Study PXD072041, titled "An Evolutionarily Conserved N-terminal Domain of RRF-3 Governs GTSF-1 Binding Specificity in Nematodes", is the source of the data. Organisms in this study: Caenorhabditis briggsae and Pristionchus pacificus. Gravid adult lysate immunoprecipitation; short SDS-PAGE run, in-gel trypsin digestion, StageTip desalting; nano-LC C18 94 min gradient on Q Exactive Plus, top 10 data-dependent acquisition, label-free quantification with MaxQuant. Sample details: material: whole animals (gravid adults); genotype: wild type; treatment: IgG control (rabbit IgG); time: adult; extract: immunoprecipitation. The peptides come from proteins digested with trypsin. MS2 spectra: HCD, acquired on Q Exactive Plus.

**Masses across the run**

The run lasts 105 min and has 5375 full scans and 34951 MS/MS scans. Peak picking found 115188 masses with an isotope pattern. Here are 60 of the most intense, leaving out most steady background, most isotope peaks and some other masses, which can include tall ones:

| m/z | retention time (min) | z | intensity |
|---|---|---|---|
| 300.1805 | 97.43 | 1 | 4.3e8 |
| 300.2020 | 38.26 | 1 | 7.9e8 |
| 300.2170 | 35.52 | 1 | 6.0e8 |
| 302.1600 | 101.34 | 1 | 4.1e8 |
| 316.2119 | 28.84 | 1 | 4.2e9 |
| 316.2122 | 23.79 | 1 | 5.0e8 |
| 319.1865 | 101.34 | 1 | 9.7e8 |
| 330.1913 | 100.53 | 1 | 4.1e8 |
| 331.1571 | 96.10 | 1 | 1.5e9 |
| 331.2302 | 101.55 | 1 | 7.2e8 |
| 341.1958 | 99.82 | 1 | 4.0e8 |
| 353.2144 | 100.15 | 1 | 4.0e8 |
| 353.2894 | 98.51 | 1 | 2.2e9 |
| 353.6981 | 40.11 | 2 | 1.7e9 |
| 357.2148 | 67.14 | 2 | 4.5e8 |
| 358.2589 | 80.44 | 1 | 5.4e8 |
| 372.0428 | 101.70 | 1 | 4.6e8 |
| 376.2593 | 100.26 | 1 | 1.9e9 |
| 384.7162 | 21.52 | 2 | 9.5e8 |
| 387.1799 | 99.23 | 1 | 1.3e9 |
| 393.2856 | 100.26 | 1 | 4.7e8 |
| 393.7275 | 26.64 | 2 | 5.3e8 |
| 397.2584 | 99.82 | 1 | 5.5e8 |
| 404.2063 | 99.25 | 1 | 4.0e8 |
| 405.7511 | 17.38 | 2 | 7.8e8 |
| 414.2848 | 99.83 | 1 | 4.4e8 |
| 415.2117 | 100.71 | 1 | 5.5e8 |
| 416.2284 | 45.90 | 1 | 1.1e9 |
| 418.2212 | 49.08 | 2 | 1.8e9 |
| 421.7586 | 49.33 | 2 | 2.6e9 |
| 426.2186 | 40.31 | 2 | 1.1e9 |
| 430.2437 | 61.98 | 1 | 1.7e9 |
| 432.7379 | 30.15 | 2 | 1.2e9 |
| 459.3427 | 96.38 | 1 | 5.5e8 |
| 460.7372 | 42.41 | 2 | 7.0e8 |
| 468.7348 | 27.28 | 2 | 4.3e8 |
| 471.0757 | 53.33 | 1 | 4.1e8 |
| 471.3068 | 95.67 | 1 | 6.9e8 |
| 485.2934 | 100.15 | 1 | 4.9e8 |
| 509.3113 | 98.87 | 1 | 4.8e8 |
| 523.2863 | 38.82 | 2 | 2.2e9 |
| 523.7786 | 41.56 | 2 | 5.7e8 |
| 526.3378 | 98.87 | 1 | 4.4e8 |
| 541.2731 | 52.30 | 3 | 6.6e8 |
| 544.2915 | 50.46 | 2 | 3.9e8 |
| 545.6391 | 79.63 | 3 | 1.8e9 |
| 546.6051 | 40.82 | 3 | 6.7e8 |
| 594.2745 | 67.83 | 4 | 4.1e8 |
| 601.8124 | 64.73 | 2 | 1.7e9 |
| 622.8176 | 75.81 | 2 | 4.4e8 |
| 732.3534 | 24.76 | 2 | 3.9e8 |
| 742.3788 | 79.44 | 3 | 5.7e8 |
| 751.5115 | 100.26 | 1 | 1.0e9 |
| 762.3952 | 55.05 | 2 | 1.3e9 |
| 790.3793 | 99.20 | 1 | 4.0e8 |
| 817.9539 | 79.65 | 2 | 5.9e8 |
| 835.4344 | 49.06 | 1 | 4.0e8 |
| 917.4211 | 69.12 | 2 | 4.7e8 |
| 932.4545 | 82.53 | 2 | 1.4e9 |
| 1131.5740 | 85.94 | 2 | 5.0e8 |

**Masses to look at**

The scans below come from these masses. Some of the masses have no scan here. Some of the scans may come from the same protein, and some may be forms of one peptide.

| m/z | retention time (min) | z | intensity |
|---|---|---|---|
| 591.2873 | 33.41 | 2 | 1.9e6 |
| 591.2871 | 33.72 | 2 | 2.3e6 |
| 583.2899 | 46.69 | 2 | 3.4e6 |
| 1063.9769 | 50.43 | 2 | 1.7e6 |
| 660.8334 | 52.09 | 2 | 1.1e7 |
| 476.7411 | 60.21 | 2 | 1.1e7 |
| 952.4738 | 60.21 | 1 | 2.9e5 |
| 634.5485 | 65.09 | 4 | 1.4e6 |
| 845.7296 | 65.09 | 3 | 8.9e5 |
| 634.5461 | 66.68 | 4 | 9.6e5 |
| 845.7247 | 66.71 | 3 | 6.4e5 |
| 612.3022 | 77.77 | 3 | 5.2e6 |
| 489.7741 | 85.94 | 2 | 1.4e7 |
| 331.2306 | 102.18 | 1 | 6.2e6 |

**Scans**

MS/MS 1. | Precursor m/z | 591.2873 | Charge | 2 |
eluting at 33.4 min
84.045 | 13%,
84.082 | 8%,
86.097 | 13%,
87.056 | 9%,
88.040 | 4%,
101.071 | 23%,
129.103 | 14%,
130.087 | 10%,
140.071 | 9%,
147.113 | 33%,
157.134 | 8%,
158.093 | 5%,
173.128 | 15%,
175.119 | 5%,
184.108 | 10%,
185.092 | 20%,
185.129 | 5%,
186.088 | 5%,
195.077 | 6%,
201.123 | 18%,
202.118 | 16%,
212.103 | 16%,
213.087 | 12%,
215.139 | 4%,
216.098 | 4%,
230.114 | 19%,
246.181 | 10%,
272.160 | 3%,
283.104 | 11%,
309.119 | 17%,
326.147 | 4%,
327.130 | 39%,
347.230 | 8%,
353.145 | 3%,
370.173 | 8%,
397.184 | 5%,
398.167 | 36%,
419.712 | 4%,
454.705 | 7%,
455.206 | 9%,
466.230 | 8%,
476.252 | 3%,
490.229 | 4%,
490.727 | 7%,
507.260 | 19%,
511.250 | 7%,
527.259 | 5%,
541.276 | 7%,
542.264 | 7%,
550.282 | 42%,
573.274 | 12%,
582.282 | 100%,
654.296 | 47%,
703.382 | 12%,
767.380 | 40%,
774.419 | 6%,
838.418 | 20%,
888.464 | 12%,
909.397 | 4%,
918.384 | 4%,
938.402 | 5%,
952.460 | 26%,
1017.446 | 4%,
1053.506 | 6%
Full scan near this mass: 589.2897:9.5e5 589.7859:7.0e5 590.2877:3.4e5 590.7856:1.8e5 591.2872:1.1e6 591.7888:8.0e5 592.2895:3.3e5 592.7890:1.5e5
Peptide candidates:
- QTNALM(ox)C(cam)TVK, probability 0.99
Source protein: Uncharacterized protein (WBGene00104946, A0A8R1YFW3, Pristionchus pacificus)
Peak labels: Imm-Q-NH3 at 84.045, Imm-K-NH3 at 84.082, Imm-L/I at 86.097, Imm-N at 87.056, a1 at 101.071, y1-H2O at 129.103, y1-NH3 at 130.087, y1 at 147.113, internal-AL-CO at 157.134, internal-NA-CO at 158.093, internal-TV-CO at 173.128, internal-AL at 185.129, internal-NA at 186.088, internal-TV at 201.123, a2 at 202.118, b2-H2O at 212.103, b2-NH3 at 213.087, internal-TN at 216.098, b2 at 230.114, y2 at 246.181, b3-H2O at 326.147, b3-NH3 at 327.130, y3 at 347.230, b4-H2O at 397.184, b4-NH3 at 398.167, y7 2+ at 419.712, y4-NH3 at 490.229, y4 at 507.260, b5-NH3 at 511.250, y9 2+ at 527.259, p-H2O 2+ at 582.282, y5 at 654.296, y6-CH4SO at 703.382, y6 at 767.380, y7-CH4SO at 774.419, y7 at 838.418, y8-CH4SO at 888.464, b8-H2O at 918.384, y8 at 952.460, b9-H2O at 1017.446, y9 at 1053.506

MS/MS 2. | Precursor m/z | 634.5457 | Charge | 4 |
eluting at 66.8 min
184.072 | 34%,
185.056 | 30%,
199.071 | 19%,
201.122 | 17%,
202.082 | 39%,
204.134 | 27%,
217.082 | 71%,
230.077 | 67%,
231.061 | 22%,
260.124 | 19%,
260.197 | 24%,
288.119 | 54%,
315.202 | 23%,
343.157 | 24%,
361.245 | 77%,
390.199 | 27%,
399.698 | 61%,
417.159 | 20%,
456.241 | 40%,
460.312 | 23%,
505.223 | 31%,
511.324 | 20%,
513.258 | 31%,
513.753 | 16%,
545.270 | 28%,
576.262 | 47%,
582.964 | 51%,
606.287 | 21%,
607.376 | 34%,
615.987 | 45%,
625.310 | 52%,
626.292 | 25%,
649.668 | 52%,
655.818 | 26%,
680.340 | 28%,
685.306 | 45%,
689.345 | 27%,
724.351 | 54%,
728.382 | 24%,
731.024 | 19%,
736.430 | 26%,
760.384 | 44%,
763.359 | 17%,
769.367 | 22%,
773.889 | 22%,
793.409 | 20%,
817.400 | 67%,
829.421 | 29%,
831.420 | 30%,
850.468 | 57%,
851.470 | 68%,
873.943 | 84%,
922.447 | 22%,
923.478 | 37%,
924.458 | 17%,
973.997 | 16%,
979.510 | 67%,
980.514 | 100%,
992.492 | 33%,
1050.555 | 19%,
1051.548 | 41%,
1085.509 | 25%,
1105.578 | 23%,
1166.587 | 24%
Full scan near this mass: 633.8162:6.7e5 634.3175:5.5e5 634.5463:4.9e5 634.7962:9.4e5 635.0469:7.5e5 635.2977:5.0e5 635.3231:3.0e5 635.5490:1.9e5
Peptide candidates:
- NDDDETVLSVHVADGHAAIAN(deam)GEGK, probability 0.98
Source protein: Uncharacterized protein (WBGene00104946, A0A8R1YFW3, Pristionchus pacificus)
Peak labels: a2 at 202.082, y2 at 204.134, b2 at 230.077, y4 at 390.199, y5 at 505.223, y11 2+ at 513.258, y17 3+ at 545.270, y6 at 576.262, y18 3+ at 582.964, y13 2+ at 606.287, y19 3+ at 615.987, y20 3+ at 649.668, y14 2+ at 655.818, y7 at 689.345, y15 2+ at 724.351, y22 3+ at 731.024, y8 at 760.384, y23 3+ at 769.367, y16 2+ at 773.889, y17 2+ at 817.400, y9 at 831.420, y18 2+ at 873.943, y19 2+ at 923.478, y20 2+ at 973.997

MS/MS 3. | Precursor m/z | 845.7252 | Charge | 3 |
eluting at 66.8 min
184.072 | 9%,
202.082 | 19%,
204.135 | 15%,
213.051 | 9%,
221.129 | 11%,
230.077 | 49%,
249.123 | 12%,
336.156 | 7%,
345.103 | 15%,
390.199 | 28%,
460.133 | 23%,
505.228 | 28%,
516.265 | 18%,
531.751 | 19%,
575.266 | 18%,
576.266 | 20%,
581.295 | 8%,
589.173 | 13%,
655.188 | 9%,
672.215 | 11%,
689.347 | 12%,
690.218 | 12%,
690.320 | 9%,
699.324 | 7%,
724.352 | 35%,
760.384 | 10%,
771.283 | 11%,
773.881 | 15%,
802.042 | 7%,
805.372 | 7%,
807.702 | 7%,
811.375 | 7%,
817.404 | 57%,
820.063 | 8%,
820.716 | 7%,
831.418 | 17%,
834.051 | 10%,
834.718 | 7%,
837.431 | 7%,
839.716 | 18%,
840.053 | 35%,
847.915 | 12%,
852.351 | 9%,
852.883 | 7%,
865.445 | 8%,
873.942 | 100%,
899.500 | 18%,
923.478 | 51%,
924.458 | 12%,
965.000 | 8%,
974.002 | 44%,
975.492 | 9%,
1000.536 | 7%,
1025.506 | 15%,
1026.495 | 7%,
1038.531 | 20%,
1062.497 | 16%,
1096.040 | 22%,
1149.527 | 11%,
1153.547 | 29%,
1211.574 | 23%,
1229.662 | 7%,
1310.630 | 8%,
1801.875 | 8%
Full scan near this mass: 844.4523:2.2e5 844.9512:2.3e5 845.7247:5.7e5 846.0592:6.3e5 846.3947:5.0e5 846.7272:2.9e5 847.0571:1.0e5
Same neutral mass as scan 2, at another charge and at about the same time. Recurring here: that scan's y8, y9, y15 2+, y16 2+, y17 2+, y18 2+, y19 2+ and y20 2+.
Peptide candidates:
- NDDDETVLSVHVADGHAAIAN(deam)GEGK, probability 0.99
Source protein: Uncharacterized protein (WBGene00104946, A0A8R1YFW3, Pristionchus pacificus)
Peak labels: a2 at 202.082, y2 at 204.135, b2-NH3 at 213.051, b2 at 230.077, b3 at 345.103, y4 at 390.199, b4 at 460.133, y5 at 505.228, y6 at 576.266, b5 at 589.173, b6-H2O at 672.215, y7 at 689.347, b6 at 690.218, y15 2+ at 724.352, y8 at 760.384, b7-H2O at 771.283, y16 2+ at 773.881, y17 2+ at 817.404, y9 at 831.418, p-H2O 3+ at 839.716, p-NH3 3+ at 840.053, b16 2+ at 852.883, y18-NH3 2+ at 865.445, y18 2+ at 873.942, y19 2+ at 923.478, y20-H2O 2+ at 965.000, y20 2+ at 974.002, y11 at 1025.506, y21 2+ at 1038.531, y22 2+ at 1096.040, y23 2+ at 1153.547, y13 at 1211.574, y14 at 1310.630

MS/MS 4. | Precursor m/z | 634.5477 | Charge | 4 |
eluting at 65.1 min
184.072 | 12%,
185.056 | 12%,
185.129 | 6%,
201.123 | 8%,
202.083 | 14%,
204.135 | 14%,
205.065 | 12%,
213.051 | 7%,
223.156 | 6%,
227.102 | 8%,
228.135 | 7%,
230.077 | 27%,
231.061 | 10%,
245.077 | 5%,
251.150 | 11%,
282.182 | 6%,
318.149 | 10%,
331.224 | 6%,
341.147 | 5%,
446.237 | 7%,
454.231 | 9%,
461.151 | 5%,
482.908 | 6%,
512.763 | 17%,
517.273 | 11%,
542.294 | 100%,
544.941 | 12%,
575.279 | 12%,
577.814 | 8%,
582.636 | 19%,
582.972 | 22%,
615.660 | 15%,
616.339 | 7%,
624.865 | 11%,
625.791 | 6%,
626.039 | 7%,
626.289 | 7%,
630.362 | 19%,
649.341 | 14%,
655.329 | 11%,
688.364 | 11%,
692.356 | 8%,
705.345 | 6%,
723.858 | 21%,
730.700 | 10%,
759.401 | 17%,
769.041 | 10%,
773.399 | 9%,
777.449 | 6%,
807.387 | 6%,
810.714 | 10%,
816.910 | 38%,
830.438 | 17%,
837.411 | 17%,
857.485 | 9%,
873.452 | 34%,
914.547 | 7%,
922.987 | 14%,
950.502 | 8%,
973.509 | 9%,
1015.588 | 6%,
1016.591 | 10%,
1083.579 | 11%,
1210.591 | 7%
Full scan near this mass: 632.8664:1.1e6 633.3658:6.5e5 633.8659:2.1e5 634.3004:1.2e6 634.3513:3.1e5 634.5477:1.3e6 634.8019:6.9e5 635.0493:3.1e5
Peptide candidates:
- NDDDETVLSVHVADGHAAIANGEGK selected as M+1, probability 0.70
- N(deam)DDDETVLSVHVADGHAAIANGEGK, probability 0.20
A deamidated peptide is hard to tell from a heavier isotope of the unmodified one.
Source protein: Uncharacterized protein (WBGene00104946, A0A8R1YFW3, Pristionchus pacificus)
Peak labels (first sequence): internal-AI at 185.129, internal-TV at 201.123, a2 at 202.083, y2 at 204.135, b2-NH3 at 213.051, b2 at 230.077, internal-DD at 231.061, internal-DE at 245.077, internal-DDET at 461.151, y15 3+ at 482.908, y11 2+ at 512.763, y17 3+ at 544.941, y6 at 575.279, y18 3+ at 582.636, y18 3+ isotope at 582.972, y19 3+ at 615.660, y20 3+ at 649.341, y14 2+ at 655.329, y7 at 688.364, y21 3+ at 692.356, y15 2+ at 723.858, y22 3+ at 730.700, y8 at 759.401, y23 3+ at 769.041, y16 2+ at 773.399, y24 3+ at 807.387, y17 2+ at 816.910, y9 at 830.438, y18 2+ at 873.452, y19 2+ at 922.987, y20 2+ at 973.509, y13 at 1210.591

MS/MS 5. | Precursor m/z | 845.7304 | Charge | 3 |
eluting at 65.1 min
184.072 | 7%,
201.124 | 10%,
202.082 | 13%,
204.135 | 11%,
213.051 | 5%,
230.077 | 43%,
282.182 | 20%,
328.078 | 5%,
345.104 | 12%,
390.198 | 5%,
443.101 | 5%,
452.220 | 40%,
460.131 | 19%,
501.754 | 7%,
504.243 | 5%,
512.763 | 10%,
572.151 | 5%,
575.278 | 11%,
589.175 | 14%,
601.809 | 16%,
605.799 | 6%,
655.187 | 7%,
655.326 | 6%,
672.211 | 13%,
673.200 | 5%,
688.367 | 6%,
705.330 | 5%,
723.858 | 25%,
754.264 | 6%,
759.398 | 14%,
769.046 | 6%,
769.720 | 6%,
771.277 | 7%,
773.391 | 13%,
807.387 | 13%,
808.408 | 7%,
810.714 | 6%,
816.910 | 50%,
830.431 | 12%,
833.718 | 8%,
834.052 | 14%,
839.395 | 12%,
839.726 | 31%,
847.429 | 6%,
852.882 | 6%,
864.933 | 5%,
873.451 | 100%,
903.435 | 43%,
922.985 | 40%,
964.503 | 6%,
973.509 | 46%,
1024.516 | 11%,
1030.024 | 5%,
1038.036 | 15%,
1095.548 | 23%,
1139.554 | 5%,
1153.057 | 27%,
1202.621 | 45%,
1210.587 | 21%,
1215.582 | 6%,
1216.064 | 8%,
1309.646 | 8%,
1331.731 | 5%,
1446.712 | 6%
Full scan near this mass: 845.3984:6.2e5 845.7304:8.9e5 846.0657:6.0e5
Peptide candidates:
- NDDDETVLSVHVADGHAAIANGEGK selected as M+1, probability 0.99
Source protein: Uncharacterized protein (WBGene00104946, A0A8R1YFW3, Pristionchus pacificus)
Peak labels: internal-TV at 201.124, a2 at 202.082, y2 at 204.135, b2-NH3 at 213.051, b2 at 230.077, b3-NH3 at 328.078, b3 at 345.104, y4 at 390.198, b4-NH3 at 443.101, b4 at 460.131, y5 at 504.243, y11 2+ at 512.763, b5-NH3 at 572.151, y6 at 575.278, b5 at 589.175, y13 2+ at 605.799, y14 2+ at 655.326, b6-H2O at 672.211, b6-NH3 at 673.200, y7 at 688.367, y15 2+ at 723.858, y8 at 759.398, y23 3+ at 769.046, b7-H2O at 771.277, y16 2+ at 773.391, y24 3+ at 807.387, y17 2+ at 816.910, y9 at 830.431, p-H2O 3+ at 839.395, p-NH3 3+ at 839.726, b16 2+ at 852.882, y18-NH3 2+ at 864.933, y18 2+ at 873.451, y19 2+ at 922.985, y20-H2O 2+ at 964.503, y20 2+ at 973.509, y11 at 1024.516, y21 2+ at 1038.036, y22 2+ at 1095.548, y12 at 1139.554, y23 2+ at 1153.057, y13 at 1210.587, y14 at 1309.646, y15 at 1446.712

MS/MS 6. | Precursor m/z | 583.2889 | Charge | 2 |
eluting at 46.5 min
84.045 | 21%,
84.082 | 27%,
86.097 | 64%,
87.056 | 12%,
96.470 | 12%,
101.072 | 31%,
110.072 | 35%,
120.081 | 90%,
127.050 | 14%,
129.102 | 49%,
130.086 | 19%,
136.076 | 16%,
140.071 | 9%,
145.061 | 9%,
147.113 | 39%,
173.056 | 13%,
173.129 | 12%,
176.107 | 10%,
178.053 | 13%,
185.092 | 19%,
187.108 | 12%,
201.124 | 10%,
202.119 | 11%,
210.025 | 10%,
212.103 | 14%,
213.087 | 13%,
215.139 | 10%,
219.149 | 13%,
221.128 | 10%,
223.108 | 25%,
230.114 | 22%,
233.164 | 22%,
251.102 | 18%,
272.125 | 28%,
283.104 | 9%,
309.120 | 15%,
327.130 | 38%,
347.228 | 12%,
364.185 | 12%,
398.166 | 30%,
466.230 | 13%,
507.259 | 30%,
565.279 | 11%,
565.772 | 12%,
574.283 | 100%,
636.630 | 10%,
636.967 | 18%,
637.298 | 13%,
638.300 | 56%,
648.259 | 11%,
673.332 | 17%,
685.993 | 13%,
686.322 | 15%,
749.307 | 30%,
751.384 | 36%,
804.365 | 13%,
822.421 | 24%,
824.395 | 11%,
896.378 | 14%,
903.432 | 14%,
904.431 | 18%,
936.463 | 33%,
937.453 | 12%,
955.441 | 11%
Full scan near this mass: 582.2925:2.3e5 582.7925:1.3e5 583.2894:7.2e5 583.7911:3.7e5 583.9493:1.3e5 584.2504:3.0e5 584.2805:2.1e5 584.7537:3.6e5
Against scan 1, the neutral mass is about 16.00 Da lighter. The peaks in common include that scan's b2, y1, y3 and y4. Moved by the same mass: scan 1's y5 to 638.300, y6 to 751.384, y7 to 822.421, y8 to 936.463.
Peptide candidates:
- QTNALMC(cam)TVK, probability 0.99
Source protein: Uncharacterized protein (WBGene00104946, A0A8R1YFW3, Pristionchus pacificus)
Peak labels: Imm-Q-NH3 at 84.045, Imm-K-NH3 at 84.082, Imm-L/I at 86.097, Imm-N at 87.056, a1 at 101.072, y1-H2O at 129.102, y1-NH3 at 130.086, y1 at 147.113, internal-TV-CO at 173.129, internal-TV at 201.124, a2 at 202.119, b2-H2O at 212.103, b2-NH3 at 213.087, b2 at 230.114, b3-NH3 at 327.130, y3 at 347.228, b4-NH3 at 398.166, y4 at 507.259, p-H2O 2+ at 574.283, y5 at 638.300, y6 at 751.384, y7 at 822.421, y8 at 936.463

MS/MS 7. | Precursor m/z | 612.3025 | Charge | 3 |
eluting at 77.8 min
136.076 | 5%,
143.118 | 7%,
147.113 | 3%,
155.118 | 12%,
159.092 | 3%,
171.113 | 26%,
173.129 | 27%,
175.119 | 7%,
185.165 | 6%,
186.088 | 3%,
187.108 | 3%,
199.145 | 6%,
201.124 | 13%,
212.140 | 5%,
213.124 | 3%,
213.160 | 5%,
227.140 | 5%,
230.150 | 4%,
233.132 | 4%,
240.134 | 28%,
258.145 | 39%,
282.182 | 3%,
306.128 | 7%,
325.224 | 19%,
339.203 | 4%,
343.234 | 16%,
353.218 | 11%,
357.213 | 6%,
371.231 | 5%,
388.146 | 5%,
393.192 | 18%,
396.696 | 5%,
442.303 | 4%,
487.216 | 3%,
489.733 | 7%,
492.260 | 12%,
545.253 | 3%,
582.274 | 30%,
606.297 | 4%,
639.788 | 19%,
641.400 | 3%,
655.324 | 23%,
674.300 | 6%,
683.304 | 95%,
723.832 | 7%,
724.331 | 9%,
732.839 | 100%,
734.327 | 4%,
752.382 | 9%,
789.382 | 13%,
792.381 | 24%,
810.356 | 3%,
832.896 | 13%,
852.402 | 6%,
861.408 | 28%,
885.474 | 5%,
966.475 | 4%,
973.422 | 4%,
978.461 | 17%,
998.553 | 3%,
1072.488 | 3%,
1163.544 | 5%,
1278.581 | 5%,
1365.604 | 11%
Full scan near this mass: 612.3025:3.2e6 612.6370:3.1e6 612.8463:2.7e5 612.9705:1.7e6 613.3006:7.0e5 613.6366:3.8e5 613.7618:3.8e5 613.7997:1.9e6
Peptide candidates:
- LGSIVSDGQWHYVSMR, probability 0.99
Source protein: Uncharacterized protein (WBGene00104946, A0A8R1YFW3, Pristionchus pacificus)
Peak labels: Imm-Y at 136.076, a2 at 143.118, Imm-W at 159.092, b2 at 171.113, internal-SI-CO at 173.129, y1 at 175.119, internal-IV-CO at 185.165, internal-GQ at 186.088, internal-VS at 187.108, internal-SI at 201.124, internal-IV at 213.160, a3 at 230.150, b3-H2O at 240.134, b3 at 258.145, a4 at 343.234, b4-H2O at 353.218, internal-GSIV at 357.213, b4 at 371.231, internal-SDGQ at 388.146, y3 at 393.192, y6 2+ at 396.696, y7 2+ at 489.733, y4 at 492.260, y8-NH3 2+ at 545.253, y9 2+ at 582.274, p-H2O 3+ at 606.297, y10 2+ at 639.788, y5 at 655.324, y11-H2O 2+ at 674.300, y11 2+ at 683.304, y12-H2O 2+ at 723.832, y12-NH3 2+ at 724.331, y12 2+ at 732.839, y13 2+ at 789.382, y6 at 792.381, y14 2+ at 832.896, y15-H2O 2+ at 852.402, y15 2+ at 861.408, y7 at 978.461, y9 at 1163.544, y10 at 1278.581, y11 at 1365.604

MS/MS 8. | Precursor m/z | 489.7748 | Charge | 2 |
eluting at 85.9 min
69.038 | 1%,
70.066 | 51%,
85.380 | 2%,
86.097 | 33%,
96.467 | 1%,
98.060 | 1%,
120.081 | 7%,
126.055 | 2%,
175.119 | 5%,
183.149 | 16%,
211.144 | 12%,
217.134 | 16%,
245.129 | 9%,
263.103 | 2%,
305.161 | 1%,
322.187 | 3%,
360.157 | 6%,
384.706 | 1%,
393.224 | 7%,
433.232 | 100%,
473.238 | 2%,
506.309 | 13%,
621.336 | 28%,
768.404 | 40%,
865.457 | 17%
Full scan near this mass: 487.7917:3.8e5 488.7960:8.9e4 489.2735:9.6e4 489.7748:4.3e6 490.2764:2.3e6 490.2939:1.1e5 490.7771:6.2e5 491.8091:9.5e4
Peptide candidates:
- LPFDLAFR, probability 0.99
Source protein: Uncharacterized protein (WBGene00104946, A0A8R1YFW3, Pristionchus pacificus)
Peak labels: Imm-P at 70.066, Imm-L/I at 86.097, Imm-F at 120.081, y1 at 175.119, a2 at 183.149, b2 at 211.144, internal-PF-CO at 217.134, internal-PF at 245.129, internal-FD at 263.103, y2-NH3 at 305.161, y2 at 322.187, internal-PFD at 360.157, y6 2+ at 384.706, y3 at 393.224, y7 2+ at 433.232, b4 at 473.238, y4 at 506.309, y5 at 621.336, y6 at 768.404, y7 at 865.457

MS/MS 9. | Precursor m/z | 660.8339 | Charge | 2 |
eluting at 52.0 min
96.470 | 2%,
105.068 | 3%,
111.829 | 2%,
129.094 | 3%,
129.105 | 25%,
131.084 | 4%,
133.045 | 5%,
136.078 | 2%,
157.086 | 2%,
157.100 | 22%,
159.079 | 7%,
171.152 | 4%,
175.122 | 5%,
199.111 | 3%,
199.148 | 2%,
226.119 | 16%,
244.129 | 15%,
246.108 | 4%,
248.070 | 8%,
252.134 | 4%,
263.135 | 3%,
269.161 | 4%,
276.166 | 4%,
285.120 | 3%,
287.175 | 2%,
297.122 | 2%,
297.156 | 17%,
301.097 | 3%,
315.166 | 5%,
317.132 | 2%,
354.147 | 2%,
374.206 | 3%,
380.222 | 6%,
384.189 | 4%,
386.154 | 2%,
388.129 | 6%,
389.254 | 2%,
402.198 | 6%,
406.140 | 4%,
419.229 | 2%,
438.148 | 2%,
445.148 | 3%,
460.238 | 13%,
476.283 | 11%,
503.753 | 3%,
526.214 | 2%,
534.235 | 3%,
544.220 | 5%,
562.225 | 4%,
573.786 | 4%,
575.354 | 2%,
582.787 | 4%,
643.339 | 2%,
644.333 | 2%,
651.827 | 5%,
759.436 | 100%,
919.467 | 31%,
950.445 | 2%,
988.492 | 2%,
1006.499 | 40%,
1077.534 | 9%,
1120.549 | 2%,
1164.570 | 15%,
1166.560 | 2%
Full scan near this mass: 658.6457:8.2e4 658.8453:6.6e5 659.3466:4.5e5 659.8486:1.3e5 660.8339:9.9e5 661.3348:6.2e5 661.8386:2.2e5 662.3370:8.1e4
Peptide candidates:
- GVSASC(cam)PSVSLTR, probability 0.99
Source protein: Uncharacterized protein (WBGene00104946, A0A8R1YFW3, Pristionchus pacificus)
Peak labels: a2 at 129.105, b2 at 157.100, b3-H2O at 226.119, b3 at 244.129, internal-SAS at 246.108, internal-SC(cam) at 248.070, y2 at 276.166, b4-H2O at 297.156, b4 at 315.166, a5 at 374.206, y7 2+ at 380.222, b5-H2O at 384.189, y3 at 389.254, b5 at 402.198, internal-SASC(cam) at 406.140, y8 2+ at 460.238, y4 at 476.283, y9 2+ at 503.753, a6 at 534.235, b6-H2O at 544.220, b6 at 562.225, y11-H2O 2+ at 573.786, y5 at 575.354, y11 2+ at 582.787, p-H2O 2+ at 651.827, y7 at 759.436, y8 at 919.467, y9-H2O at 988.492, y9 at 1006.499, y10 at 1077.534, y11 at 1164.570

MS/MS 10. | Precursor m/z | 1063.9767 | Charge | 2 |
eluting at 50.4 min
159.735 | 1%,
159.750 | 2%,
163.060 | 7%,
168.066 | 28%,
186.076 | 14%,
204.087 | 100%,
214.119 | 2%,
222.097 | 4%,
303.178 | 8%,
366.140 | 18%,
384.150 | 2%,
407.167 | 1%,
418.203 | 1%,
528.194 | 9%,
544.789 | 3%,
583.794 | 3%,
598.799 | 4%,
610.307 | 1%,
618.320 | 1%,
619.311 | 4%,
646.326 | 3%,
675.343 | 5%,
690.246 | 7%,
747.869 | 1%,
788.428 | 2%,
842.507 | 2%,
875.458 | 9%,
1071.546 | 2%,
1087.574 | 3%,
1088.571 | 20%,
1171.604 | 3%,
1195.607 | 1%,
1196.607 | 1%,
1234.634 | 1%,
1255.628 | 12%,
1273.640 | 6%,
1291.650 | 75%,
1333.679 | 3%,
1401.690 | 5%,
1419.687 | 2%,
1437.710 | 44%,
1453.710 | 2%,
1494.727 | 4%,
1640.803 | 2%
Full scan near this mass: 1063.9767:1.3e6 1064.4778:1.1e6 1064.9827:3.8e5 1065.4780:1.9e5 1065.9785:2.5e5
Peptide candidates:
- N(HexNAc2Hex3Fuc1)VSLGSIDQR, probability 0.90
Source protein: Uncharacterized protein (WBGene00104946, A0A8R1YFW3, Pristionchus pacificus)
Peak labels: oxonium HexNAc-2H2O at 168.066, oxonium HexNAc-H2O at 186.076, oxonium HexNAc at 204.087, b2 at 214.119, y2 at 303.178, oxonium HexHexNAc at 366.140, y3 at 418.203, oxonium Hex2HexNAc at 528.194, Y0 2+ at 544.789, y5 at 618.320, Y1 2+ at 646.326, y6 at 675.343, Y2 2+ at 747.869, y7 at 788.428, y8 at 875.458, Y0 at 1088.571, Y1 at 1291.650, Y1+Fuc at 1437.710, Y2 at 1494.727

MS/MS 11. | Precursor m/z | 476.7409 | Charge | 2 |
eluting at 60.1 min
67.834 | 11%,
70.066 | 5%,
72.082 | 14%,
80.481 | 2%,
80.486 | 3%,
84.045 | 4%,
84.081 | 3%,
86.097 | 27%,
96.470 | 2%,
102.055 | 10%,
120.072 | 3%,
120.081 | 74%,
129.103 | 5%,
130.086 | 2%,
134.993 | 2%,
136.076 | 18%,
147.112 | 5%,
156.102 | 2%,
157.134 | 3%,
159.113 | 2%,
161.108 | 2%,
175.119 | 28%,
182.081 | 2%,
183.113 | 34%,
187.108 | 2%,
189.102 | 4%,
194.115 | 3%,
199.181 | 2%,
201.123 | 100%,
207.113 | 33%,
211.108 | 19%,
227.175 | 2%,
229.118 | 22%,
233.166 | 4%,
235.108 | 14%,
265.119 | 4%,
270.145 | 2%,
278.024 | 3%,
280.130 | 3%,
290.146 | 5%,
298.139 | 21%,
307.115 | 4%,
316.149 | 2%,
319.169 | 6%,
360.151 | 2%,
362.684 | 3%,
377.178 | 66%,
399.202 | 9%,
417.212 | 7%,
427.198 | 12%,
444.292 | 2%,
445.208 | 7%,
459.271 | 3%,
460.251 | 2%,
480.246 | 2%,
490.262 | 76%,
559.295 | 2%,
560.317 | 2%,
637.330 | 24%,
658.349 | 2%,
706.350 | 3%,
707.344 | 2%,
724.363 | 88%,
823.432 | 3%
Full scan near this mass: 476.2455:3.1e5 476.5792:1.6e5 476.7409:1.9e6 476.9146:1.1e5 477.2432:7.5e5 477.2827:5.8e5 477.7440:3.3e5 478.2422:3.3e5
Peptide candidates:
- EVSFLSDR, probability 0.99
Source protein: Uncharacterized protein (WBGene00104946, A0A8R1YFW3, Pristionchus pacificus)
Peak labels: Imm-V at 72.082, Imm-E-H2O at 84.045, Imm-L/I at 86.097, a1 at 102.055, Imm-F at 120.081, internal-VS-CO at 159.113, y1 at 175.119, internal-VS at 187.108, a2 at 201.123, internal-SF-CO at 207.113, b2-H2O at 211.108, b2 at 229.118, internal-SF at 235.108, y2 at 290.146, b3-H2O at 298.139, b3 at 316.149, y5 2+ at 319.169, y3-NH3 at 360.151, y6 2+ at 362.684, y3 at 377.178, b4-H2O at 445.208, y4 at 490.262, y5 at 637.330, y6-H2O at 706.350, y6 at 724.363, y7 at 823.432

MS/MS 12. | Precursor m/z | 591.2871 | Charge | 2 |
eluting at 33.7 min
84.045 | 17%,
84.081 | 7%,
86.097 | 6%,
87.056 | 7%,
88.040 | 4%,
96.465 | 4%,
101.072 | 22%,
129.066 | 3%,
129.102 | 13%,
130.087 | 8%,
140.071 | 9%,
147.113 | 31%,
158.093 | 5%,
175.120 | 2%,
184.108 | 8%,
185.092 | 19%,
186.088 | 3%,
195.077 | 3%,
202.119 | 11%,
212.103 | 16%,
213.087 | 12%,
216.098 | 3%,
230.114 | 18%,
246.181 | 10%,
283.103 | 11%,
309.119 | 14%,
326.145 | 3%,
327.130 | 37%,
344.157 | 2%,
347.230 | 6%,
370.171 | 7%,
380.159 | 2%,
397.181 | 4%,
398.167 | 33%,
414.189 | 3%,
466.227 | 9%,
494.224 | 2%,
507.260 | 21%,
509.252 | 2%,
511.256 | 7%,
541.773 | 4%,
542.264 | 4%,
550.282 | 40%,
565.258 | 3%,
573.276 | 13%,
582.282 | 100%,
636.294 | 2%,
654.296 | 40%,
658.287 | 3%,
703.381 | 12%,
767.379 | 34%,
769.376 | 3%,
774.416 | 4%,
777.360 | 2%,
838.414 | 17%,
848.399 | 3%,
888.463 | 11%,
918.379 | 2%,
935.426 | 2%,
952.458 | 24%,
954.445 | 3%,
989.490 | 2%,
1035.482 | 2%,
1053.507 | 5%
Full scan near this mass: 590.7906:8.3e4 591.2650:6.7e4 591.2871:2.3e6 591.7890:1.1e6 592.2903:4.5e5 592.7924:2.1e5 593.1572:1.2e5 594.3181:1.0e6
The same precursor as scan 1 and at about the same time. The peaks in common include that scan's y2, y3, y4, y5, y6, y7, y8 and y9.
Peptide candidates:
- QTNALM(ox)C(cam)TVK, probability 0.99
Source protein: Uncharacterized protein (WBGene00104946, A0A8R1YFW3, Pristionchus pacificus)
Peak labels: Imm-Q-NH3 at 84.045, Imm-K-NH3 at 84.081, Imm-L/I at 86.097, Imm-N at 87.056, a1 at 101.072, y1-H2O at 129.102, y1-NH3 at 130.087, y1 at 147.113, internal-NA-CO at 158.093, internal-NA at 186.088, a2 at 202.119, b2-H2O at 212.103, b2-NH3 at 213.087, internal-TN at 216.098, b2 at 230.114, y2 at 246.181, b3-H2O at 326.145, b3-NH3 at 327.130, b3 at 344.157, y3 at 347.230, b4-H2O at 397.181, b4-NH3 at 398.167, y4 at 507.260, b5-NH3 at 511.256, p-H2O 2+ at 582.282, y5 at 654.296, b6-NH3 at 658.287, y6-CH4SO at 703.381, y6 at 767.379, y7-CH4SO at 774.416, y7 at 838.414, y8-CH4SO at 888.463, b8-H2O at 918.379, y8-NH3 at 935.426, y8 at 952.458, y9 at 1053.507

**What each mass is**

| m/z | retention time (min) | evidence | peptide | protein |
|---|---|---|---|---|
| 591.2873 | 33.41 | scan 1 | QTNALM(ox)C(cam)TVK | Uncharacterized protein (A0A8R1YFW3) |
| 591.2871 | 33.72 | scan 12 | QTNALM(ox)C(cam)TVK | Uncharacterized protein (A0A8R1YFW3) |
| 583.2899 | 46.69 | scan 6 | QTNALMC(cam)TVK | Uncharacterized protein (A0A8R1YFW3) |
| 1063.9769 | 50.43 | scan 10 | N(HexNAc2Hex3Fuc1)VSLGSIDQR | Uncharacterized protein (A0A8R1YFW3) |
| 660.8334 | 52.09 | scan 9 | GVSASC(cam)PSVSLTR | Uncharacterized protein (A0A8R1YFW3) |
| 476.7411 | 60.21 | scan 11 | EVSFLSDR | Uncharacterized protein (A0A8R1YFW3) |
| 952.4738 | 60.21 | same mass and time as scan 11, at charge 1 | EVSFLSDR | Uncharacterized protein (A0A8R1YFW3) |
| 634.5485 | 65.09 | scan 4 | NDDDETVLSVHVADGHAAIANGEGK selected as M+1 (uncertain) | Uncharacterized protein (A0A8R1YFW3) |
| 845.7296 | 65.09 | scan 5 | NDDDETVLSVHVADGHAAIANGEGK selected as M+1 | Uncharacterized protein (A0A8R1YFW3) |
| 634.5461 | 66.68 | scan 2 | NDDDETVLSVHVADGHAAIAN(deam)GEGK | Uncharacterized protein (A0A8R1YFW3) |
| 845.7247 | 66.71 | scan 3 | NDDDETVLSVHVADGHAAIAN(deam)GEGK | Uncharacterized protein (A0A8R1YFW3) |
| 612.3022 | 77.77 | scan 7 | LGSIVSDGQWHYVSMR | Uncharacterized protein (A0A8R1YFW3) |
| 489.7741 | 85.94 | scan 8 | LPFDLAFR | Uncharacterized protein (A0A8R1YFW3) |
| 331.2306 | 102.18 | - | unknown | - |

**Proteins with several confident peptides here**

- Scans 1, 2, 3, 4, 5, 6, 7, 8, 9, 10, 11 and 12: 7 peptides of Uncharacterized protein (WBGene00104946, A0A8R1YFW3, Pristionchus pacificus). These scans cover residues 3046-3066, 3073-3090, 3095-3129 and 3134-3149 of its 3682 residues.